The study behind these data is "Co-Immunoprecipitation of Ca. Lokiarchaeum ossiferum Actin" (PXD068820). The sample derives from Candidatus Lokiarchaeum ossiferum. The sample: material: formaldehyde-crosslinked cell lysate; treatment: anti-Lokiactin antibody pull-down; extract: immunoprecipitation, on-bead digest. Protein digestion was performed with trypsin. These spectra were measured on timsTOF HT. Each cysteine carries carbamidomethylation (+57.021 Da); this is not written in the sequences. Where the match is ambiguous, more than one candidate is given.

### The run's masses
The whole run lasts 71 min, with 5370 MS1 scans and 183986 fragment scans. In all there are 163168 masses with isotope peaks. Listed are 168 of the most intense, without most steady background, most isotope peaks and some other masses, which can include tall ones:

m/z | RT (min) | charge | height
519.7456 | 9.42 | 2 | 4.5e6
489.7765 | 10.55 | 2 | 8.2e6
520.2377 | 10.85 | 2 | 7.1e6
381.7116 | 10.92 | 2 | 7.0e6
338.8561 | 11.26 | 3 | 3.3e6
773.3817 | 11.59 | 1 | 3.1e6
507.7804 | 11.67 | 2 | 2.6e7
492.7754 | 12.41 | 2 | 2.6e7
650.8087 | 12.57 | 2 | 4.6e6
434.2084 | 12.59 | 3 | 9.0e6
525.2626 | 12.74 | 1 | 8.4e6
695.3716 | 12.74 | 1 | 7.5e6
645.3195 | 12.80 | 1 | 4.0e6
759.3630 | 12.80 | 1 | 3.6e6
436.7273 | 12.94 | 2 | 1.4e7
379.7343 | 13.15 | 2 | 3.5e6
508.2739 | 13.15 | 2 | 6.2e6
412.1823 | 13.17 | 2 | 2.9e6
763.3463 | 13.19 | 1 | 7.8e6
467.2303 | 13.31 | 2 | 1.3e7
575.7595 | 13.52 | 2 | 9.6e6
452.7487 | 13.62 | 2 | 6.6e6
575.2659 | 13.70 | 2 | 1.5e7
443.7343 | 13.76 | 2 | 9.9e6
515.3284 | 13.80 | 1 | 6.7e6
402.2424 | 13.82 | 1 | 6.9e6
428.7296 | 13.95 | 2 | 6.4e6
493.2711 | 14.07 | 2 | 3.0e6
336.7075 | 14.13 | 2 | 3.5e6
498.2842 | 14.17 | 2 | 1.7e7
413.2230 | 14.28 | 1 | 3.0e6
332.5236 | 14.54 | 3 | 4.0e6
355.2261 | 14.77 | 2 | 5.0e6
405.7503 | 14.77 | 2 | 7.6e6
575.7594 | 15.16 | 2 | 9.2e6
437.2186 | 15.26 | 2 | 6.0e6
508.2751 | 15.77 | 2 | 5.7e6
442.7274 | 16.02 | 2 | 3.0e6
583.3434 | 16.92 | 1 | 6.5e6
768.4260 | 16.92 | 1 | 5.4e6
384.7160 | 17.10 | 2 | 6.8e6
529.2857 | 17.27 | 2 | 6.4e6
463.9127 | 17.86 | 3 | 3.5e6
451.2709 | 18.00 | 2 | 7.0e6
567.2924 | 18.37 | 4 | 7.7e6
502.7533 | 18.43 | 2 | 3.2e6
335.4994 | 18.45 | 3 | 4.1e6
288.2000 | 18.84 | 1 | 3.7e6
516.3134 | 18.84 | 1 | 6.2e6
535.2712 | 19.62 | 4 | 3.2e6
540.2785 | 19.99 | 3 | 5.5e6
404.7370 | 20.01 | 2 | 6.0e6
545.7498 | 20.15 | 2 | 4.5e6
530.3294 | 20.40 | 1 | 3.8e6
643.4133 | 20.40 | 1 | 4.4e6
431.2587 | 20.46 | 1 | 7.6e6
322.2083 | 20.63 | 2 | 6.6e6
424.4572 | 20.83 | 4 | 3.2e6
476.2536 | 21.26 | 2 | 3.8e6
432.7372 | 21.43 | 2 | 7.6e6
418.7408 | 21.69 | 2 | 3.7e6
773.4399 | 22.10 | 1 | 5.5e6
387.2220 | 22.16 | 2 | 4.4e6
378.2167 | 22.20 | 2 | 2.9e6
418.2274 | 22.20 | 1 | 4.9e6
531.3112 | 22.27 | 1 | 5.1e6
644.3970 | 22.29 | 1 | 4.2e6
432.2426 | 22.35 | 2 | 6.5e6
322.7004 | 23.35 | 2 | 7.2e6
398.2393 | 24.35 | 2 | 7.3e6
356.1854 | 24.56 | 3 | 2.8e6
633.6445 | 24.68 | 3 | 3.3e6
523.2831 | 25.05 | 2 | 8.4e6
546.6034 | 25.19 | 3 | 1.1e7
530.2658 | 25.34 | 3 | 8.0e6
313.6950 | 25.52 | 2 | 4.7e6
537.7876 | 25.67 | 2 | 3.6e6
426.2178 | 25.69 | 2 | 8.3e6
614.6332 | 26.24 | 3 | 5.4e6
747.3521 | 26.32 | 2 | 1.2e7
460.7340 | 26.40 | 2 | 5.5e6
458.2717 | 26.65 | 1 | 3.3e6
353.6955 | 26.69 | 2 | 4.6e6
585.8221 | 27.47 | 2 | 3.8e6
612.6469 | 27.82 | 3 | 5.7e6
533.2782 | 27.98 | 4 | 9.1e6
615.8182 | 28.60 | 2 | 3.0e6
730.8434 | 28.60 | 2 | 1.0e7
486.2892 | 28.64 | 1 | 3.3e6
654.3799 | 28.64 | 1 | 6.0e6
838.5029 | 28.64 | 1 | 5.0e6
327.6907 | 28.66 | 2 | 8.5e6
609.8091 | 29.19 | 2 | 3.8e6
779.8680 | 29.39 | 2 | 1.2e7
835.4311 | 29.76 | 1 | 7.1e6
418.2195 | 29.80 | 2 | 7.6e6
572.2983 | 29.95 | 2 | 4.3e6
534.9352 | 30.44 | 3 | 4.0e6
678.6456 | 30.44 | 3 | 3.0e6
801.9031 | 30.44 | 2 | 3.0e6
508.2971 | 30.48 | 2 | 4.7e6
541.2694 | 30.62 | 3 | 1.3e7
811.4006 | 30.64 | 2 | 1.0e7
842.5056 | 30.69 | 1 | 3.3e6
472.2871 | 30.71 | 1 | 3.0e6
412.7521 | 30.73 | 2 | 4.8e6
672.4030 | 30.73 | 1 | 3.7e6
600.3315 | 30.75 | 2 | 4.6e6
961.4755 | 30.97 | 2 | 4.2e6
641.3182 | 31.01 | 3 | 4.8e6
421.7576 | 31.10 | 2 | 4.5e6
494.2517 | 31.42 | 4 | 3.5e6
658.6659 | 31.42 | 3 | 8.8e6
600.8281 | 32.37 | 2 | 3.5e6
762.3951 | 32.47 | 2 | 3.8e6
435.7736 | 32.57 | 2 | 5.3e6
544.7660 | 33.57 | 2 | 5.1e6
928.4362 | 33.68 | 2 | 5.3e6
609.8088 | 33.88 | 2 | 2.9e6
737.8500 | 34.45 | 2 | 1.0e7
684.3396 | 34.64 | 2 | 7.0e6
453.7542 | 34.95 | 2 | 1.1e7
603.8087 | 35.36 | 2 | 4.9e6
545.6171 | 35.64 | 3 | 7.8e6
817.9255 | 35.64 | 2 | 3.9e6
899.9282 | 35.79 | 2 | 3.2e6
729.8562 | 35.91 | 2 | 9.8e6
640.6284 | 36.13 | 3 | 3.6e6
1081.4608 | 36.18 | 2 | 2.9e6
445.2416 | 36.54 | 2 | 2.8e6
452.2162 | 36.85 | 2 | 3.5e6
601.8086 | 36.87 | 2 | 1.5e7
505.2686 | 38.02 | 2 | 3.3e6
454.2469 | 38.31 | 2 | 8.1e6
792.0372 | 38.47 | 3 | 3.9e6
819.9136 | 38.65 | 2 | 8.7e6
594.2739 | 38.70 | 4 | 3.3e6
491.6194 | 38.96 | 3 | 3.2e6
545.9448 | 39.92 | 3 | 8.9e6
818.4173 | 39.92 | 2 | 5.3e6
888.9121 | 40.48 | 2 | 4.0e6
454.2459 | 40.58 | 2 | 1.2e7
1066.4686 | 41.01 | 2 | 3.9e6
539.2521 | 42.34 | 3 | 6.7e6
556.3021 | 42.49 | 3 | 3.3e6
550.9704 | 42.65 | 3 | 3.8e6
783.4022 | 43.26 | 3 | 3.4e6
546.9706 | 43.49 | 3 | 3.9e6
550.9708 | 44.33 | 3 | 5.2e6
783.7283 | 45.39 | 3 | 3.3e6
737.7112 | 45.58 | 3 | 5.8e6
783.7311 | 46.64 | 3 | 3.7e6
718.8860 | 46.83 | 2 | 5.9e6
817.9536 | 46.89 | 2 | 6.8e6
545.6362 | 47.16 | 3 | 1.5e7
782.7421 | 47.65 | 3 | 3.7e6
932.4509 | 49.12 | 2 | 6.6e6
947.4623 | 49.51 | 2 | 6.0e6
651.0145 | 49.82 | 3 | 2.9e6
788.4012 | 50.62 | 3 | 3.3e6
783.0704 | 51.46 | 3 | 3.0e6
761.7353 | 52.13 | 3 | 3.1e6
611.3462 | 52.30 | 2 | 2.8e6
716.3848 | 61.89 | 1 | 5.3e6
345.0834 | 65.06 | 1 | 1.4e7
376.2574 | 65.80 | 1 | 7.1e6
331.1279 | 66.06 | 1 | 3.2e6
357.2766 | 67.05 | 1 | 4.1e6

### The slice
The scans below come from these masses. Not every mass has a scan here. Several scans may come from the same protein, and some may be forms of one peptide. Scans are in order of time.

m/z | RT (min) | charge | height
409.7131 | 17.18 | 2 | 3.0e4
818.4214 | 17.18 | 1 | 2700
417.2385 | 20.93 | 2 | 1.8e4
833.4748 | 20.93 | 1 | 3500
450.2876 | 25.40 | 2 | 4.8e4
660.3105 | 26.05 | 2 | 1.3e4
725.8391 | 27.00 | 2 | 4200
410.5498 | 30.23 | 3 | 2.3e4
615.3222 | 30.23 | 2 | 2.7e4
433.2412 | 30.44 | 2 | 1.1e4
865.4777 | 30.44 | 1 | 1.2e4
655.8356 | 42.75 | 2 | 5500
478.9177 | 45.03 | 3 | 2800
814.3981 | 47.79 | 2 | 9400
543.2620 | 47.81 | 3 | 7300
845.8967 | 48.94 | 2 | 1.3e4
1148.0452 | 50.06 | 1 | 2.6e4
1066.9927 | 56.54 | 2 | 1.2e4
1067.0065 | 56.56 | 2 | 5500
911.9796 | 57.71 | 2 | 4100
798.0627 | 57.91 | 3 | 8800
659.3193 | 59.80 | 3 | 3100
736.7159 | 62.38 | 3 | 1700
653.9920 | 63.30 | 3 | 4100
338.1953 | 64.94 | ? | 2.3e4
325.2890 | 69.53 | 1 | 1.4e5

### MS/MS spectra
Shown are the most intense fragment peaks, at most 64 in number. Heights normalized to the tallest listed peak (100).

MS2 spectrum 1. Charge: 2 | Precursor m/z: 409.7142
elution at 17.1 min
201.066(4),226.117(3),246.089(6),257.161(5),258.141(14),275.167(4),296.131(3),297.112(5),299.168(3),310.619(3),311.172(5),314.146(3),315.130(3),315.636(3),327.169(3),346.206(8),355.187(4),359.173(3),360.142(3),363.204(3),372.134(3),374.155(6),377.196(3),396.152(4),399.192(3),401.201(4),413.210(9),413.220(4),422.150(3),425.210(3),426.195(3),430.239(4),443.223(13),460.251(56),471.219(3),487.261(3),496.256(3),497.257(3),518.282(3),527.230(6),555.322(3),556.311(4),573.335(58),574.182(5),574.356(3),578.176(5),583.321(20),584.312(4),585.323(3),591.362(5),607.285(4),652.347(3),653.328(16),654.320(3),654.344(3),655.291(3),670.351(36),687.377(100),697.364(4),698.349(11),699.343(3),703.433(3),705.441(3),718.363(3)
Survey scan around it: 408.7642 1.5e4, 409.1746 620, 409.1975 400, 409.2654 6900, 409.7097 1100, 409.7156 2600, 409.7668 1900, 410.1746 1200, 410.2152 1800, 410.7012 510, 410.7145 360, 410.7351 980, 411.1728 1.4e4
Labelled peaks:
y2 +QK: 275.167
y3 +A: 346.206
y4 +N: 460.251
y5 +I: 573.335
y6 +N: 687.377
b2 +MN: 246.089
b3 +I: 359.173
y2-H2O: 257.161
y2-NH3: 258.141
y4-NH3: 443.223
y5-NH3: 556.311
y6-NH3: 670.351
b5-NH3: 527.230
b6-NH3: 655.291
precursor-NH3²⁺: 401.201
internal INA: 299.168
internal NAQ: 314.146
internal NINA: 413.210
Top hit: MNINAQK 99%
Protein: Large ribosomal subunit protein eL19 (rpl19e, A0ABY6HUR9)

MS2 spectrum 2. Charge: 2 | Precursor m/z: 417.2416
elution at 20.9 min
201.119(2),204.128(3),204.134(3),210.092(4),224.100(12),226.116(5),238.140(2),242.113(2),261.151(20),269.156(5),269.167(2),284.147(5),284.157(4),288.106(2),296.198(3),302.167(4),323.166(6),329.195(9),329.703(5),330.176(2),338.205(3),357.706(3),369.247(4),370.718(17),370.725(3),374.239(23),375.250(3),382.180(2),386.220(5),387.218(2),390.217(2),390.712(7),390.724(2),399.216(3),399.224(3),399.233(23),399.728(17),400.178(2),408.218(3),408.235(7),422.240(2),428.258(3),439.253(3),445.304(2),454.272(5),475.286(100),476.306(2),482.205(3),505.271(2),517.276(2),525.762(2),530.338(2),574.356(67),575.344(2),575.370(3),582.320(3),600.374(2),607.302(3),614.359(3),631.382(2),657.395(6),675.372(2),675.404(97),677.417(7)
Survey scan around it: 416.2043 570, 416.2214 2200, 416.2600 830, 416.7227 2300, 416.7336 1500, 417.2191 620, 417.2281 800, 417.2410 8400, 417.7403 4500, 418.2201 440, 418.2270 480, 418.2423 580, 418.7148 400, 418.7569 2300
Labelled peaks:
y2 +GK: 204.134
y3 +G: 261.151
y4 +I: 374.239
y5 +T: 475.286
y6 +V: 574.356
y7 +T: 675.404
y7²⁺: 338.205
y7-H2O: 657.395
y7-H2O²⁺: 329.195
b3-H2O: 242.113
precursor-H2O²⁺: 408.235
Top hit: GTTVTIGGK 99%
Protein: ABC transporter substrate-binding protein (NEF87_003909, A0ABY6HYV7)

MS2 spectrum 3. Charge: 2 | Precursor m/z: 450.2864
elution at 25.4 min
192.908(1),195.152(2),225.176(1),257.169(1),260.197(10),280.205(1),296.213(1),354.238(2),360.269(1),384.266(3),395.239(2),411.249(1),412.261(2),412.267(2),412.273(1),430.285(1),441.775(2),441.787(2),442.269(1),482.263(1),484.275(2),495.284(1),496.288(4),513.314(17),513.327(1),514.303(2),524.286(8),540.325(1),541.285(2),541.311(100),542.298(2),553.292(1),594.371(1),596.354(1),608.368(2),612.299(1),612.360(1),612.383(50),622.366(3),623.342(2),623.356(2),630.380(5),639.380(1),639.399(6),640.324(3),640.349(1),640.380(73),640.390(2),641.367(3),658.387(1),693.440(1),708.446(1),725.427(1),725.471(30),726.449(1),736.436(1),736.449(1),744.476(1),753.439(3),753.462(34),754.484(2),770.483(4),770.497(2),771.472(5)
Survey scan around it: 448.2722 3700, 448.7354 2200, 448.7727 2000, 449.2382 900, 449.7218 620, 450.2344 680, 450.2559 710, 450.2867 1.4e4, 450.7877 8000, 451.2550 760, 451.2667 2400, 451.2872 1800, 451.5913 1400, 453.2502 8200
Labelled peaks:
y2 +LK: 260.197
y6: 630.380
b4: 412.267
b5 +E: 541.311
b6 +V: 640.380
b7 +L: 753.462
b4-NH3: 395.239
b5-NH3: 524.286
b6-H2O: 622.366
b6-NH3: 623.356
b7-NH3: 736.436
a5: 513.314
a6: 612.383
a7: 725.471
precursor-NH3²⁺: 441.775
Top hit: RLAAEVLK 98%
Protein: Large ribosomal subunit protein eL19 (rpl19e, A0ABY6HUR9)

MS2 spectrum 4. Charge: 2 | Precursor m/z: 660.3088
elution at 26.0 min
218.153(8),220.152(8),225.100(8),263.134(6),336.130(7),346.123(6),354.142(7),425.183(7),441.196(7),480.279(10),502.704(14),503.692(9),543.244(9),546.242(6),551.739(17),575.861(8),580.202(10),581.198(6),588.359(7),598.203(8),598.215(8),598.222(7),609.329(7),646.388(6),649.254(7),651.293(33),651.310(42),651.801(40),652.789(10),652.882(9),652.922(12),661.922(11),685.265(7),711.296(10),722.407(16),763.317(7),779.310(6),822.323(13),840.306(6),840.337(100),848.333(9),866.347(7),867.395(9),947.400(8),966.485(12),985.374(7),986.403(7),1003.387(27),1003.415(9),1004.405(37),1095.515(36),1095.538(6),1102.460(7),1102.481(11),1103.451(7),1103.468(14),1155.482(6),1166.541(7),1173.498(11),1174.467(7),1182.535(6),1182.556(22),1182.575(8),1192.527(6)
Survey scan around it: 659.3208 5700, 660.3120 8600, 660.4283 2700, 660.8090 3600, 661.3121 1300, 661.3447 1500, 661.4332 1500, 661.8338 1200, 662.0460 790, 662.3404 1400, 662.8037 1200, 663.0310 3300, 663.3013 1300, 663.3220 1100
Labelled peaks:
y2 +AK: 218.153
y4 +YV: 480.279
y5 +E: 609.329
y6 +L: 722.407
y8 +ED: 966.485
y9 +E: 1095.515
y10 +S: 1182.556
b2 +HS: 225.100
b3 +E: 354.142
b5 +ED: 598.215
b6 +L: 711.296
b7 +E: 840.337
b8 +Y: 1003.387
b9 +V: 1102.460
b9²⁺: 551.739
b10 +A: 1173.498
b3-H2O: 336.130
b5-H2O: 580.202
b7-H2O: 822.323
b8-H2O: 985.374
b10-H2O: 1155.482
precursor-H2O²⁺: 651.310
precursor-NH3²⁺: 651.801
internal SEE: 346.123
Top hit: HSEEDLEYVAK 99%
Protein: Glutamate-1-semialdehyde 2,1-aminomutase (NEF87_002600, A0ABY6HS24)

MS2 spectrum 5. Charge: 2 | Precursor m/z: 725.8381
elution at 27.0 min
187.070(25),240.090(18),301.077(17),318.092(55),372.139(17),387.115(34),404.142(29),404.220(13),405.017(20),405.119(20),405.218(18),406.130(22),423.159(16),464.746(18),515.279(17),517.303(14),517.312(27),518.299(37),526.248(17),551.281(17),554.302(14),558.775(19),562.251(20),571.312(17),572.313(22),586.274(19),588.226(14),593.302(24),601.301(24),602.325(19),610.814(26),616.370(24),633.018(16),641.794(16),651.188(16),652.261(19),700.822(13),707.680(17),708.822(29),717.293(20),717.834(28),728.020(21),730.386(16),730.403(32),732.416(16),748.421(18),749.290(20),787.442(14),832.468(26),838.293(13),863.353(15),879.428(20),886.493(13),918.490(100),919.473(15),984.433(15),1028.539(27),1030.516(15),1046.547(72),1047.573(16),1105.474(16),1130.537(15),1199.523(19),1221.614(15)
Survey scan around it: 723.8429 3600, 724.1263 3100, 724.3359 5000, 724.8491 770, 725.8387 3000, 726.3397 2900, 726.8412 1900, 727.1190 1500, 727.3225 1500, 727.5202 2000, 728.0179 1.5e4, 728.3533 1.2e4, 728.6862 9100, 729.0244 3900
Labelled peaks:
y4: 404.220
y5 +L: 517.303
y6 +V: 616.370
y7 +N: 730.403
y9 +ST: 918.490
y10 +Q: 1046.547
y12²⁺ +SS: 610.814
b3 +DDS: 318.092
b4 +S: 405.119
y10-H2O: 1028.539
y11-NH3²⁺: 558.775
b4-H2O: 387.115
Top hit: DDSSQSTNVLGEAK 75%

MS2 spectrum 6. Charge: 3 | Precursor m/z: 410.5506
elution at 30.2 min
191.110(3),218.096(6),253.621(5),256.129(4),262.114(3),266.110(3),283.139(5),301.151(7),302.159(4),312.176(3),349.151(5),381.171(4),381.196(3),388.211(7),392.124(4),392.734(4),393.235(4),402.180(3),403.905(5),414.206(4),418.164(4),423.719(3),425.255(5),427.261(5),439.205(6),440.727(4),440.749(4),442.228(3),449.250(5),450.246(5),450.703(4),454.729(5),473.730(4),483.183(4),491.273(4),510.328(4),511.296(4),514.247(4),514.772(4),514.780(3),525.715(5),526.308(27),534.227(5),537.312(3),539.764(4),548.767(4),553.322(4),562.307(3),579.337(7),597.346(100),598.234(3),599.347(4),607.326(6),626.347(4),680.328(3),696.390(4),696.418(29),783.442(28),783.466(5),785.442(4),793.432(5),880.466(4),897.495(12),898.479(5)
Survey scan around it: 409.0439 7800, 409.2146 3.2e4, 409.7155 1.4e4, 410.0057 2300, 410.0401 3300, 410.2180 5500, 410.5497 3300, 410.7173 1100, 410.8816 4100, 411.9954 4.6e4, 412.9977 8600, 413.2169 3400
Labelled peaks:
y2 +HR: 312.176
y3 +L: 425.255
y4 +T: 526.308
y5 +A: 597.346
y6 +V: 696.418
y7 +S: 783.442
y8 +N: 897.495
y8²⁺: 449.250
b6: 534.227
y5-H2O: 579.337
y8-NH3: 880.466
y8-NH3²⁺: 440.727
internal NSV-H2O: 283.139
internal NSV: 301.151
internal FNS: 349.151
Top hit: GGAFNSVATLHR 99%
Protein: Large ribosomal subunit protein eL19 (rpl19e, A0ABY6HUR9)

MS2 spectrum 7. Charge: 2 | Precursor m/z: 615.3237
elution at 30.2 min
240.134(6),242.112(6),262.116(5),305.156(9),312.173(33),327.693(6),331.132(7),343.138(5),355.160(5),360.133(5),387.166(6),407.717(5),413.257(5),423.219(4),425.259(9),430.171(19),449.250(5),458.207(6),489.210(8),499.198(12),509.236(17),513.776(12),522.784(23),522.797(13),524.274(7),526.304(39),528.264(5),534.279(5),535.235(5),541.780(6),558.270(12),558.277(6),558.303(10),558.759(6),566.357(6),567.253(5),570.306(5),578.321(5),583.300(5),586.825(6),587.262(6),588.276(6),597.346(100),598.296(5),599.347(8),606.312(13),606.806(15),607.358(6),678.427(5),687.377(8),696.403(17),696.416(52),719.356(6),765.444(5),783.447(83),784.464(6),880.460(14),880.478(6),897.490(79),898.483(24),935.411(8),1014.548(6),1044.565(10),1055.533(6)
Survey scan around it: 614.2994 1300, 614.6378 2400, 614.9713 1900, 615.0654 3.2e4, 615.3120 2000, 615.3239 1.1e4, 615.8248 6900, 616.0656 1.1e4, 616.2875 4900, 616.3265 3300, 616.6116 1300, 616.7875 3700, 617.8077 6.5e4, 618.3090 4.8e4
The same neutral mass as scan 6, in a different charge state and at about the same time. Shared peaks include scan 6's y2, y3, y4, y5, y6, y7, y8 and y8²⁺.
Labelled peaks:
y2 +HR: 312.173
y3 +L: 425.259
y4 +T: 526.304
y5 +A: 597.346
y6 +V: 696.416
y7 +S: 783.447
y8 +N: 897.490
y8²⁺: 449.250
y9 +F: 1044.565
y9²⁺: 522.784
y10²⁺ +A: 558.303
b11: 1055.533
b11²⁺: 528.264
y7-H2O: 765.444
y8-NH3: 880.460
y9-H2O²⁺: 513.776
b5-NH3: 430.171
precursor-H2O²⁺: 606.312
precursor-NH3²⁺: 606.806
Top hit: GGAFNSVATLHR 99%
Protein: Large ribosomal subunit protein eL19 (rpl19e, A0ABY6HUR9)

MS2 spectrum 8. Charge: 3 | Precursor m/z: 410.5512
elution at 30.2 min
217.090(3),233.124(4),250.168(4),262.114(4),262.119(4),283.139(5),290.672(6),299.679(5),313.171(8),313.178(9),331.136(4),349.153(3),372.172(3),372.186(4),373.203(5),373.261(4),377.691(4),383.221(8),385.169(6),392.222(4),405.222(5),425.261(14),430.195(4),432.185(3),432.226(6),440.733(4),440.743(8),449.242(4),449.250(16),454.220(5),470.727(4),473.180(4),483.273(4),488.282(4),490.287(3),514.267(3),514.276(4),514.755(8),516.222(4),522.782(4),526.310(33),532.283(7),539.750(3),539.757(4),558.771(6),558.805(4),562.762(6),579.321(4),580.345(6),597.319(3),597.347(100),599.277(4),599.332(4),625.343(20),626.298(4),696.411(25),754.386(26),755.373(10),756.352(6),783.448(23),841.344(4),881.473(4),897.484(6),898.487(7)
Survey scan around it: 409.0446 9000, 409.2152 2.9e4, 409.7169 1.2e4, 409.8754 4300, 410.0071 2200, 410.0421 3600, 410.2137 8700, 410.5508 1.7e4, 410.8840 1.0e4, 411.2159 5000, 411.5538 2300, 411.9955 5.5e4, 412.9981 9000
The same neutral mass as scan 7, at another charge and at about the same time. Shared peaks include scan 7's y3, y4, y5, y6, y7, y8, y8²⁺ and y9²⁺.
Labelled peaks:
y3 +LHR: 425.261
y4 +T: 526.310
y5 +A: 597.347
y6 +V: 696.411
y7 +S: 783.448
y7²⁺: 392.222
y8 +N: 897.484
y8²⁺: 449.250
y9²⁺ +F: 522.782
y7-H2O²⁺: 383.221
y8-NH3²⁺: 440.733
y9-NH3²⁺: 514.267
b6-H2O: 516.222
internal FN: 262.119
internal FNS: 349.153
internal NSVA: 372.186
Top hit: GGAFNSVATLHR 99%
Protein: Large ribosomal subunit protein eL19 (rpl19e, A0ABY6HUR9)

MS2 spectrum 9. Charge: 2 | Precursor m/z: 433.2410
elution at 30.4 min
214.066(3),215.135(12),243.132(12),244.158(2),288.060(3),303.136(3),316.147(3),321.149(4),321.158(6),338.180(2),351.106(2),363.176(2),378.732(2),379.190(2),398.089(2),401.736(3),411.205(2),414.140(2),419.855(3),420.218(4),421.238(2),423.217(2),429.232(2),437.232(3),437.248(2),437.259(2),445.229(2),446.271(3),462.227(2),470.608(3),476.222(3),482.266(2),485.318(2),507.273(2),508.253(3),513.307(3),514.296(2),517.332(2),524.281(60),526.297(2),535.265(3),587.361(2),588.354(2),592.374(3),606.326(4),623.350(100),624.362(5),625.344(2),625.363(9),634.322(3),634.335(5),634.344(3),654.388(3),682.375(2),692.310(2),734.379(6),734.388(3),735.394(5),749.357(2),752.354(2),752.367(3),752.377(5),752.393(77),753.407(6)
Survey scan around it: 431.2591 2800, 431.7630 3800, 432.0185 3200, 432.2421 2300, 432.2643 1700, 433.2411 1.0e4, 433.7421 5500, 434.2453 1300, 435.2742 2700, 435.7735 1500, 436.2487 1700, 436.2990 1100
Labelled peaks:
y2 +YR: 338.180
y3 +V: 437.248
y4 +S: 524.281
y5 +V: 623.350
y6 +E: 752.393
b2 +IE: 243.132
b4 +VS: 429.232
y2-NH3: 321.158
y3-NH3: 420.218
y5-NH3: 606.326
y6-H2O: 734.379
a2: 215.135
internal EVS: 316.147
Top hit: IEVSVYR 99%
Protein: Large ribosomal subunit protein eL19 (rpl19e, A0ABY6HUR9)

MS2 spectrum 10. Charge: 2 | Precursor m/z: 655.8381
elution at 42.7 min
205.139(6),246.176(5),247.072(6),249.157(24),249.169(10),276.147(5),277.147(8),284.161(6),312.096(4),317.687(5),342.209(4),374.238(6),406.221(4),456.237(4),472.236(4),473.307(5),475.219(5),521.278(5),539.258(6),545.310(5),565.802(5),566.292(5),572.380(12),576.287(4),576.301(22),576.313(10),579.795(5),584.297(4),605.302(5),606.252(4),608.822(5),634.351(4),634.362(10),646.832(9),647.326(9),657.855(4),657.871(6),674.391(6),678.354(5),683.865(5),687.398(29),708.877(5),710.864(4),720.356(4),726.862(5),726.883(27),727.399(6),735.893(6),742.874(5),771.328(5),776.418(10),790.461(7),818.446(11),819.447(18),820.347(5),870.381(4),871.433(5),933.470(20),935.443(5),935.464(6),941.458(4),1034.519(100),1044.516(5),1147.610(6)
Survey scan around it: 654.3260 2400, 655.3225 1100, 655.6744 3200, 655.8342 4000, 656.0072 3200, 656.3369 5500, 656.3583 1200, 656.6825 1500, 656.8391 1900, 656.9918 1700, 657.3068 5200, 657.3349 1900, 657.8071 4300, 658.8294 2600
Labelled peaks:
y2 +VK: 246.176
y3 +Q: 374.238
y4 +V: 473.307
y5 +V: 572.380
y6 +D: 687.398
y7 +M: 818.446
y8 +D: 933.470
y9 +T: 1034.519
y10 +L: 1147.610
y10-NH3²⁺: 565.802
b4-H2O: 475.219
b5-H2O: 606.252
b7-H2O: 820.347
a2: 249.157
precursor-H2O²⁺: 646.832
precursor-NH3²⁺: 647.326
Top hit: YLTDMDVVQVK 99%
Protein: Inositol 2-dehydrogenase/D-chiro-inositol 3-dehydrogenase (NEF87_002885, A0ABY6HSV7)

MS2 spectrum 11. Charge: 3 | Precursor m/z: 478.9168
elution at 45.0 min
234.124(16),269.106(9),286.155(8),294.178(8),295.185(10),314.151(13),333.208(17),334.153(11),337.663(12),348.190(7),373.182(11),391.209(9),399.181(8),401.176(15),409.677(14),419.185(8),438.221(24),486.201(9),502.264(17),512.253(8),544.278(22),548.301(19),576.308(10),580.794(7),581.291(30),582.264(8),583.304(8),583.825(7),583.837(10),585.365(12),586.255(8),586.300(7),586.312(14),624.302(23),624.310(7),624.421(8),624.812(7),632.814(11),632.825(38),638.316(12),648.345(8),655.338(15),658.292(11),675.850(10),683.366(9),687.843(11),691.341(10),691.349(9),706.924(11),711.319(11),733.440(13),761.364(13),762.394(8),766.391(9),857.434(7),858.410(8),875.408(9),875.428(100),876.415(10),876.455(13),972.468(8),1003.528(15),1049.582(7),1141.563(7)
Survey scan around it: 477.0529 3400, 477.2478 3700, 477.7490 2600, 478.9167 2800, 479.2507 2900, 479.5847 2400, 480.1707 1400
Labelled peaks:
y2 +FK: 294.178
y4 +SY: 544.278
y5 +F: 691.349
y7 +PS: 875.428
y7²⁺: 438.221
y8 +K: 1003.528
y8²⁺: 502.264
y10²⁺ +NF: 632.825
b10: 1141.563
y5-NH3²⁺: 337.663
y6-NH3: 761.364
y7-H2O: 857.434
y7-NH3: 858.410
y10-NH3²⁺: 624.310
y10-NH3²⁺ iso1: 624.812
Top hit: AVNFKPSFSYFK 99%
Protein: Inositol 2-dehydrogenase/D-chiro-inositol 3-dehydrogenase (NEF87_002885, A0ABY6HSV7)

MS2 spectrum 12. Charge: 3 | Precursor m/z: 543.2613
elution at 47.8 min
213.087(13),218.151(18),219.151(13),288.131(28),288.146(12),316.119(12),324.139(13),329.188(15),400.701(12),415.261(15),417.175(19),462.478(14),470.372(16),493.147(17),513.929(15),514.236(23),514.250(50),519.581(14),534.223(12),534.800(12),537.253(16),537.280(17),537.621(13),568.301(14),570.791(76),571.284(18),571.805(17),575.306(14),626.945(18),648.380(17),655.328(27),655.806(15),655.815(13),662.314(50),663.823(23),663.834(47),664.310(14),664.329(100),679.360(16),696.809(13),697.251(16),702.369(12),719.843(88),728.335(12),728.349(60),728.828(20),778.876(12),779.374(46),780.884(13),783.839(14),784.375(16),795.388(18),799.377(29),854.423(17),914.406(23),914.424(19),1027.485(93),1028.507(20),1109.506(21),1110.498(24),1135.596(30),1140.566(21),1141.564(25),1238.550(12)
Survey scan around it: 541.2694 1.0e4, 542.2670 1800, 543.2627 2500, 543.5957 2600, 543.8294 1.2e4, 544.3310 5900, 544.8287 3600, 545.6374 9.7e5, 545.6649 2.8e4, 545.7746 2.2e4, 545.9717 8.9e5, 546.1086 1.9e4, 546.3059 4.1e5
Labelled peaks:
y2 +AK: 218.151
y5 +WEE: 662.314
y6 +H: 799.377
y7 +D: 914.406
y8 +L: 1027.485
y8²⁺: 514.250
y9 +I: 1140.566
y9²⁺: 570.791
y10²⁺ +W: 663.823
y11²⁺ +E: 728.349
y12²⁺ +T: 778.876
y3-H2O: 329.188
y11-NH3²⁺: 719.843
b11-H2O²⁺: 696.809
precursor-H2O³⁺: 537.253
internal TEW: 417.175
y9 iso1: 1141.564
Top hit: ATEWILDHWEEAK 99%
Protein: ABC transporter substrate-binding protein (NEF87_003909, A0ABY6HYV7)

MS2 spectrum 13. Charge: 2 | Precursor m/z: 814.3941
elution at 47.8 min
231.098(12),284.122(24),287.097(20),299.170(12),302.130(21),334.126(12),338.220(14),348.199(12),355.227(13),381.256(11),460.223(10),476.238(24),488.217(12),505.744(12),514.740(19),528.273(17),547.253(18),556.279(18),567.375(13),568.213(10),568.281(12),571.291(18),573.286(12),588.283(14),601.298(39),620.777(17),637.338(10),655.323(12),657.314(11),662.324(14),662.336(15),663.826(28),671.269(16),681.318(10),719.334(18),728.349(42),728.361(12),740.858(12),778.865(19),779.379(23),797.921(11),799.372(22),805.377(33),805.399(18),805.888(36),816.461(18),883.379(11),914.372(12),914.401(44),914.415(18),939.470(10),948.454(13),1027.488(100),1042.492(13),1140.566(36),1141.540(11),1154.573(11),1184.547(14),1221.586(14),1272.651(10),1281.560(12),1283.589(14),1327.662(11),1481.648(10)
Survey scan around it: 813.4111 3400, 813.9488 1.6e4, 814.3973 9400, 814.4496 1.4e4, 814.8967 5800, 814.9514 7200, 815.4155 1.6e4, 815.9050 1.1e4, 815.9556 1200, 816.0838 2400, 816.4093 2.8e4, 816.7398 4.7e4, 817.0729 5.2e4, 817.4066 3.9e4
The same neutral mass as scan 12, at another charge and at about the same time. Recurring here: that scan's y5, y6, y7, y8, y9, y10²⁺, y11²⁺ and y12²⁺.
Labelled peaks:
y4: 476.238
y5 +W: 662.324
y6 +H: 799.372
y7 +D: 914.401
y8 +L: 1027.488
y9 +I: 1140.566
y10²⁺ +W: 663.826
y11²⁺ +E: 728.349
y12²⁺ +T: 778.865
b3 +ATE: 302.130
b4 +W: 488.217
b5 +I: 601.298
b12: 1481.648
y10-NH3²⁺: 655.323
y11-H2O²⁺: 719.334
b3-H2O: 284.122
b8-H2O: 948.454
precursor-H2O²⁺: 805.377
precursor-NH3²⁺: 805.888
internal TE: 231.098
internal DHWE: 568.213
Top hit: ATEWILDHWEEAK 99%
Protein: ABC transporter substrate-binding protein (NEF87_003909, A0ABY6HYV7)

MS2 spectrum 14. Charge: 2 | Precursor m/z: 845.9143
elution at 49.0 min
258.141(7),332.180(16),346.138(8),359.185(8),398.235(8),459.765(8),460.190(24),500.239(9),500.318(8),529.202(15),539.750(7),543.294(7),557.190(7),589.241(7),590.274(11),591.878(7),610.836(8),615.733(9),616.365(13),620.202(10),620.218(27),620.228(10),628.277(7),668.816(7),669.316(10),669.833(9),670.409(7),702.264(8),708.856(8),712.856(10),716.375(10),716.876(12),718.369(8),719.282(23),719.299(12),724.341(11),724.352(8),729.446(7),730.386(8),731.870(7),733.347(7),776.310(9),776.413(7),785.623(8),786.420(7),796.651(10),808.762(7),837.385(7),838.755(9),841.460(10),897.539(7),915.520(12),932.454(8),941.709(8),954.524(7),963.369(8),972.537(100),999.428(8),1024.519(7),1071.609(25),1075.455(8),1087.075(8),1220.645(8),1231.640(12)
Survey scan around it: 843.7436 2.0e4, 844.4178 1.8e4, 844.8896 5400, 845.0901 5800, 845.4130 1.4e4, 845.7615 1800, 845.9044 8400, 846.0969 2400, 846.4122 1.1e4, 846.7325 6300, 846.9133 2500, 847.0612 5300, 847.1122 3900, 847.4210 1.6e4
Labelled peaks:
y5: 616.365
y6 +I: 729.446
y8 +GE: 915.520
y9 +G: 972.537
y10 +V: 1071.609
y11 +C: 1231.640
b3 +VDM: 346.138
b4 +N: 460.190
b5 +C: 620.218
b6 +V: 719.282
b7 +G: 776.310
b10 +GEI: 1075.455
y2-H2O: 258.141
y7-NH3: 841.460
y9-H2O: 954.524
b6-NH3: 702.264
precursor-NH3²⁺: 837.385
Top hit: VDMNCVGGEINLLEK 99%
Protein: Inositol 2-dehydrogenase/D-chiro-inositol 3-dehydrogenase (NEF87_002885, A0ABY6HSV7)

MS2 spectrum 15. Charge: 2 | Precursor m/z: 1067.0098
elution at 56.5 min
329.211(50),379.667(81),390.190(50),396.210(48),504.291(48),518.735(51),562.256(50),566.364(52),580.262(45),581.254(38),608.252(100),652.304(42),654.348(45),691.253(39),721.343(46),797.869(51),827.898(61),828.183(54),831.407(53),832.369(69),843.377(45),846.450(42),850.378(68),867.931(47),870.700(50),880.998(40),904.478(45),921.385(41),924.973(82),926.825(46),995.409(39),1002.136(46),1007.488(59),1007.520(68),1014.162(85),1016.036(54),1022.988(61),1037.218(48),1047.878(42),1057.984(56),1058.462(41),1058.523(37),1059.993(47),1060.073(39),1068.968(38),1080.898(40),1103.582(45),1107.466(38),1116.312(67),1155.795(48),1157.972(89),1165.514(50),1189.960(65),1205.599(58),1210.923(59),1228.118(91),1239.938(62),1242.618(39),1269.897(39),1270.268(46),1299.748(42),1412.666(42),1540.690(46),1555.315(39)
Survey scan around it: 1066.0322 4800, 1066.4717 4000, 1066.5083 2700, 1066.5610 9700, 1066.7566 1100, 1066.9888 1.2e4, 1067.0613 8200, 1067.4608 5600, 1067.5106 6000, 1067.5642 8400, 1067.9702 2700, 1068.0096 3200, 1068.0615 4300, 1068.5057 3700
Labelled peaks:
y8: 1007.520
y11 +EFE: 1412.666
b5: 608.252
b6 +I: 721.343
b7 +E: 850.378
y16-H2O²⁺: 1007.488
b7-H2O: 832.369
a5: 580.262
precursor-H2O²⁺: 1057.984
Top hit: TYEDVIEFEYNNLEQVK 90%
Protein: Glutamate-1-semialdehyde 2,1-aminomutase (NEF87_002600, A0ABY6HS24)

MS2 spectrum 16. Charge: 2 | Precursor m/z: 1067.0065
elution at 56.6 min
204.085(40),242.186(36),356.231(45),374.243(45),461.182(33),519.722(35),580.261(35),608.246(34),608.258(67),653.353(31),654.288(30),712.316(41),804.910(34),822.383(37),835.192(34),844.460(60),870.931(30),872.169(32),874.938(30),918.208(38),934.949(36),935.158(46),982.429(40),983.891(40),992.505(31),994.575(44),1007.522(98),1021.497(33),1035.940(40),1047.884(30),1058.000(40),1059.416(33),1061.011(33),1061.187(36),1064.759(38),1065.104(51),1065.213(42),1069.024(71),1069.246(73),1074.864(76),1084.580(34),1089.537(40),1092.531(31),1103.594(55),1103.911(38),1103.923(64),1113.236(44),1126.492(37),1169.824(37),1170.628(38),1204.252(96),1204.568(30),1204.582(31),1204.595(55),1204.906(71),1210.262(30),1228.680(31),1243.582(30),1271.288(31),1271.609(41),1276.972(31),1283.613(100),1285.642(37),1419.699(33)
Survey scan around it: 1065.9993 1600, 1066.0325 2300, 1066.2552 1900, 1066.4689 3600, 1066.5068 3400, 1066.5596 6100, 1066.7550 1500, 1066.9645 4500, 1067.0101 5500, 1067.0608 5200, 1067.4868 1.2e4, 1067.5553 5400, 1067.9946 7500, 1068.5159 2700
Labelled peaks:
y3 +QVK: 374.243
y7: 844.460
y8 +Y: 1007.522
y10 +FE: 1283.613
y15²⁺: 934.949
b5: 608.258
b9: 1126.492
y3-H2O: 356.231
a5: 580.261
precursor-H2O²⁺: 1058.000
Top hit: TYEDVIEFEYNNLEQVK 90%
Protein: Glutamate-1-semialdehyde 2,1-aminomutase (NEF87_002600, A0ABY6HS24)

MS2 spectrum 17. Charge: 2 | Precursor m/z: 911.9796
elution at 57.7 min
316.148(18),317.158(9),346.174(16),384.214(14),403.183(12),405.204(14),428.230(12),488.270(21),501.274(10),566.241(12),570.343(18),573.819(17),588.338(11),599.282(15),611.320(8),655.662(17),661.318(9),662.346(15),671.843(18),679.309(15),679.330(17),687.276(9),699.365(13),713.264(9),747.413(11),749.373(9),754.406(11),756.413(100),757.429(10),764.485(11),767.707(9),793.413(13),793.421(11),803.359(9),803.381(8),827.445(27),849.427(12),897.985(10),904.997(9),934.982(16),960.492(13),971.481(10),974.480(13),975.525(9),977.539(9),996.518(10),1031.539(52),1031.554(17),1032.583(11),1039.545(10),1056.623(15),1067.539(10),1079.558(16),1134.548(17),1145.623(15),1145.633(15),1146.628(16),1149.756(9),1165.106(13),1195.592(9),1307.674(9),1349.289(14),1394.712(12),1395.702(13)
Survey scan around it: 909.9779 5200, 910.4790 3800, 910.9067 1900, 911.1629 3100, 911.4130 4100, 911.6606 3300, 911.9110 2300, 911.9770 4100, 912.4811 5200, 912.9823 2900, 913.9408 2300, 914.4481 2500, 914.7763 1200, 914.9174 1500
Labelled peaks:
y6: 756.413
y7 +A: 827.445
y9 +GF: 1031.539
y11 +YL: 1307.674
y12 +S: 1394.712
y13²⁺ +I: 754.406
b3 +SID: 316.148
b6 +ISY: 679.330
b8 +LG: 849.427
b9 +F: 996.518
b10 +A: 1067.539
b6-H2O: 661.318
a10: 1039.545
Top hit: SIDISYLGFAPALYHR 99%
Protein: ABC transporter substrate-binding protein (NEF87_003909, A0ABY6HYV7)

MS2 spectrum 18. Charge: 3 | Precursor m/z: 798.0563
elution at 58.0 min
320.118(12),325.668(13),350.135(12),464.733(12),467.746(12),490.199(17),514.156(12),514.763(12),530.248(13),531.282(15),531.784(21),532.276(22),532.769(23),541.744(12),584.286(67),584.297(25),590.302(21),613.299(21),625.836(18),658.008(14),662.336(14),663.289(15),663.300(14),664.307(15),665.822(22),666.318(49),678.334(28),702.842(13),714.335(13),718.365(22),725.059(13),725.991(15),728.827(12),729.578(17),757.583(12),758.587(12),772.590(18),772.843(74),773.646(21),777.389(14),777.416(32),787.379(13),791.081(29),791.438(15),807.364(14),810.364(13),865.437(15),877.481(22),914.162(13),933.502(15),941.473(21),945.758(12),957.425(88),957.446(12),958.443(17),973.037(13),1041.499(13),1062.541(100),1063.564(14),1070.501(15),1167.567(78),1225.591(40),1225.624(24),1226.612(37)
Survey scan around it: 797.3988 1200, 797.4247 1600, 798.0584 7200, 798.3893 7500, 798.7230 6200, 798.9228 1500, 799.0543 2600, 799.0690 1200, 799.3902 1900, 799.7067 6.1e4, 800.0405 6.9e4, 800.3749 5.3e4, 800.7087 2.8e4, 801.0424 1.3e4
Labelled peaks:
y7: 663.289
y8 +F: 810.364
y9 +F: 957.425
y10 +I: 1070.501
y11 +P: 1167.567
y11²⁺: 584.286
y12²⁺ +Y: 665.822
b5: 678.334
b6 +V: 777.416
b8 +VG: 933.502
b9 +E: 1062.541
b10 +Y: 1225.591
b10²⁺: 613.299
b12²⁺ +PI: 718.365
b14²⁺ +FF: 865.437
internal GEY: 350.135
Top hit: RPYNFVVGEYPIFFESADGGK 90%
Protein: Glutamate-1-semialdehyde 2,1-aminomutase (NEF87_002600, A0ABY6HS24)

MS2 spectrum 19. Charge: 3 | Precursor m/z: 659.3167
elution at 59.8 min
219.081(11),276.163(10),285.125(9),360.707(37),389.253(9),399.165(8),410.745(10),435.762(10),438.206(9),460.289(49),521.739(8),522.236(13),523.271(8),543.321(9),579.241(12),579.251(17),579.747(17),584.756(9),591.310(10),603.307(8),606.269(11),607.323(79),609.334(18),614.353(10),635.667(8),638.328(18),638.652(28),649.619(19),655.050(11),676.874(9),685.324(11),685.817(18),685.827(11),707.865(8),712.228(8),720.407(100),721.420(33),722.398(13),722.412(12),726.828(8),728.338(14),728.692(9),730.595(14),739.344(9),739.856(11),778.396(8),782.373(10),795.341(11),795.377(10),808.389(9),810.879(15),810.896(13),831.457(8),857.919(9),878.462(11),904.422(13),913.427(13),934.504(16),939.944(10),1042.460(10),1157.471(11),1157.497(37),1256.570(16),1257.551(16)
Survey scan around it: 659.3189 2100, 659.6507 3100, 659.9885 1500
Labelled peaks:
y2 +TR: 276.163
y3 +I: 389.253
y4 +A: 460.289
y5 +M(ox): 607.323
y6 +L: 720.407
y6²⁺: 360.707
y8 +DV: 934.504
y13²⁺: 739.344
b7: 782.373
b8 +M: 913.427
b9 +E: 1042.460
b9²⁺: 521.739
b10 +D: 1157.497
b10²⁺: 579.251
b11 +V: 1256.570
b12²⁺ +L: 685.324
y5-CH4SO: 543.321
y9-H2O²⁺: 523.271
internal M(ox)A: 219.081
b12²⁺ iso1: 685.827
Top hit: VYVHPDAMEDVLM(ox)AITR 90%
Protein: Large ribosomal subunit protein eL19 (rpl19e, A0ABY6HUR9)

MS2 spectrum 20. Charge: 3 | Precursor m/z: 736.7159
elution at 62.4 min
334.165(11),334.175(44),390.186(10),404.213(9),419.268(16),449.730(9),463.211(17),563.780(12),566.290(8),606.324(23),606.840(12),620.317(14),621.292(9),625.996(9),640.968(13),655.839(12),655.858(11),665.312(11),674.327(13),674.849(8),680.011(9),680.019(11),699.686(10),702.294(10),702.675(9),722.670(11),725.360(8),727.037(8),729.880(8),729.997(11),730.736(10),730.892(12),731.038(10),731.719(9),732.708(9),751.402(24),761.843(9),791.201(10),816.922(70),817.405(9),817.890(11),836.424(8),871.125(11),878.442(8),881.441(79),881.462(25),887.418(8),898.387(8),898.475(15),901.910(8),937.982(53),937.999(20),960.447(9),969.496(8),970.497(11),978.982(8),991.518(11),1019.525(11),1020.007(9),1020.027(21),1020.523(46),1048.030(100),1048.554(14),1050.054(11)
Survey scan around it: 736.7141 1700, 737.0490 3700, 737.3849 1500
Labelled peaks:
y3 +QEK: 404.213
y6 +YIA: 751.402
y7 +F: 898.475
y7²⁺: 449.730
y8 +A: 969.496
y12²⁺: 730.892
y14²⁺ +GD: 816.922
y15²⁺ +E: 881.441
y16²⁺ +L: 937.982
y17²⁺ +Y: 1019.525
y17³⁺: 680.011
y18²⁺ +G: 1048.030
b3 +IGY: 334.175
b10²⁺: 563.780
b11²⁺ +L: 620.317
b12²⁺ +A: 655.839
precursor-NH3³⁺: 731.038
y17²⁺ iso1: 1020.027
y17²⁺ iso2: 1020.523
Top hit: IGYLEGDLHQLAFYIAQEK 99%
Protein: ABC transporter substrate-binding protein (NEF87_003909, A0ABY6HYV7)

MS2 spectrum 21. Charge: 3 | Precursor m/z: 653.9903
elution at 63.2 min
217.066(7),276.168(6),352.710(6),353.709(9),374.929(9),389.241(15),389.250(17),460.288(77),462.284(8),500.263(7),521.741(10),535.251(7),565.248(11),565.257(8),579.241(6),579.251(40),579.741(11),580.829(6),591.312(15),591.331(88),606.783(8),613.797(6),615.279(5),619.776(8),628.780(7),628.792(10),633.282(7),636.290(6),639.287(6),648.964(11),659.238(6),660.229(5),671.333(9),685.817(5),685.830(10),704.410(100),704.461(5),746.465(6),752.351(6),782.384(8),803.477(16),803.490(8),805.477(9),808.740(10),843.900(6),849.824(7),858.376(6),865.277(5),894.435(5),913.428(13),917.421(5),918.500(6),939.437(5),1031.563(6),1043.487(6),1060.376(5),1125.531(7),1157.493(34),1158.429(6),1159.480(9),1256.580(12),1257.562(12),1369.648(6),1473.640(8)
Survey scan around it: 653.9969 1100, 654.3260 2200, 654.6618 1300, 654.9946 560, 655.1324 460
Compared with scan 19, the neutral mass is about 15.98 Da lighter. The peaks in common include scan 19's b8, b9²⁺, b10, b10²⁺, b11, y2, y3 and y4. Shifted by that mass, divided by the ion's charge: that scan's y5 to 591.331, y6²⁺ to 352.710.
Labelled peaks:
y2 +TR: 276.168
y3 +I: 389.250
y4 +A: 460.288
y5 +M: 591.331
y6 +L: 704.410
y6²⁺: 352.710
y7 +V: 803.477
y8 +D: 918.500
b7: 782.384
b8 +M: 913.428
b9²⁺ +E: 521.741
b10 +D: 1157.493
b10²⁺: 579.251
b11 +V: 1256.580
b11²⁺: 628.780
b12 +L: 1369.648
b11-H2O²⁺: 619.776
internal PDAMED: 659.238
Top hit: VYVHPDAMEDVLMAITR 99%
Protein: Large ribosomal subunit protein eL19 (rpl19e, A0ABY6HUR9)

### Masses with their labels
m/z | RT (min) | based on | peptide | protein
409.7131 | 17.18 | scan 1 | MNINAQK | rpl19e
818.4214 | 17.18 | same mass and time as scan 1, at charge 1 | MNINAQK | rpl19e
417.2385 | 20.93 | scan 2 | GTTVTIGGK | ABC transporter substrate-binding protein (A0ABY6HYV7)
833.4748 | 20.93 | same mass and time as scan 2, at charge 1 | GTTVTIGGK | ABC transporter substrate-binding protein (A0ABY6HYV7)
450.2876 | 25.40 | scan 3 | RLAAEVLK | rpl19e
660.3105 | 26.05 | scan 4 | HSEEDLEYVAK | Glutamate-1-semialdehyde 2,1-aminomutase (A0ABY6HS24)
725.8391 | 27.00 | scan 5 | DDSSQSTNVLGEAK (uncertain) | -
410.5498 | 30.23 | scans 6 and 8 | GGAFNSVATLHR | rpl19e
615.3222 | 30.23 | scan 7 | GGAFNSVATLHR | rpl19e
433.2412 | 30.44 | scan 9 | IEVSVYR | rpl19e
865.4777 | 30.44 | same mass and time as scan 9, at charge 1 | IEVSVYR | rpl19e
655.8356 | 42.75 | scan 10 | YLTDMDVVQVK | Inositol 2-dehydrogenase/D-chiro-inositol 3-dehydrogenase (A0ABY6HSV7)
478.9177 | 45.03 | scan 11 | AVNFKPSFSYFK | Inositol 2-dehydrogenase/D-chiro-inositol 3-dehydrogenase (A0ABY6HSV7)
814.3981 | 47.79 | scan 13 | ATEWILDHWEEAK | ABC transporter substrate-binding protein (A0ABY6HYV7)
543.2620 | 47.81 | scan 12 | ATEWILDHWEEAK | ABC transporter substrate-binding protein (A0ABY6HYV7)
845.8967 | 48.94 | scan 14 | VDMNCVGGEINLLEK | Inositol 2-dehydrogenase/D-chiro-inositol 3-dehydrogenase (A0ABY6HSV7)
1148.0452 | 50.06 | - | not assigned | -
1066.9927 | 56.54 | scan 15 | TYEDVIEFEYNNLEQVK | Glutamate-1-semialdehyde 2,1-aminomutase (A0ABY6HS24)
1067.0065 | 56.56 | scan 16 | TYEDVIEFEYNNLEQVK | Glutamate-1-semialdehyde 2,1-aminomutase (A0ABY6HS24)
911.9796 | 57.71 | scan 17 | SIDISYLGFAPALYHR | ABC transporter substrate-binding protein (A0ABY6HYV7)
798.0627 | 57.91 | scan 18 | RPYNFVVGEYPIFFESADGGK | Glutamate-1-semialdehyde 2,1-aminomutase (A0ABY6HS24)
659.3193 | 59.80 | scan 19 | VYVHPDAMEDVLM(ox)AITR | rpl19e
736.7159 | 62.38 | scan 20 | IGYLEGDLHQLAFYIAQEK | ABC transporter substrate-binding protein (A0ABY6HYV7)
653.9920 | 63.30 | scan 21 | VYVHPDAMEDVLMAITR | rpl19e
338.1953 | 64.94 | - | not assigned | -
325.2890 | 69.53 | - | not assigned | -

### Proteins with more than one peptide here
- Scans 1, 3, 6, 7, 8, 9, 19 and 21: 5 peptides of Large ribosomal subunit protein eL19 (rpl19e, A0ABY6HUR9). These scans cover residues 1-15, 21-37, 114-120 and 128-139 of its 149 residues.
- Scans 2, 12, 13, 17 and 20: 4 peptides of ABC transporter substrate-binding protein (NEF87_003909, A0ABY6HYV7). These scans cover residues 37-55, 88-103, 203-211 and 252-264 of its 341 residues.
- Scans 4, 15, 16 and 18: 3 peptides of Glutamate-1-semialdehyde 2,1-aminomutase (NEF87_002600, A0ABY6HS24). These scans cover residues 30-50, 166-182 and 391-401 of its 414 residues.
- Scans 10, 11 and 14: 3 peptides of Inositol 2-dehydrogenase/D-chiro-inositol 3-dehydrogenase (NEF87_002885, A0ABY6HSV7). These scans cover residues 195-217 and 259-273 of its 370 residues.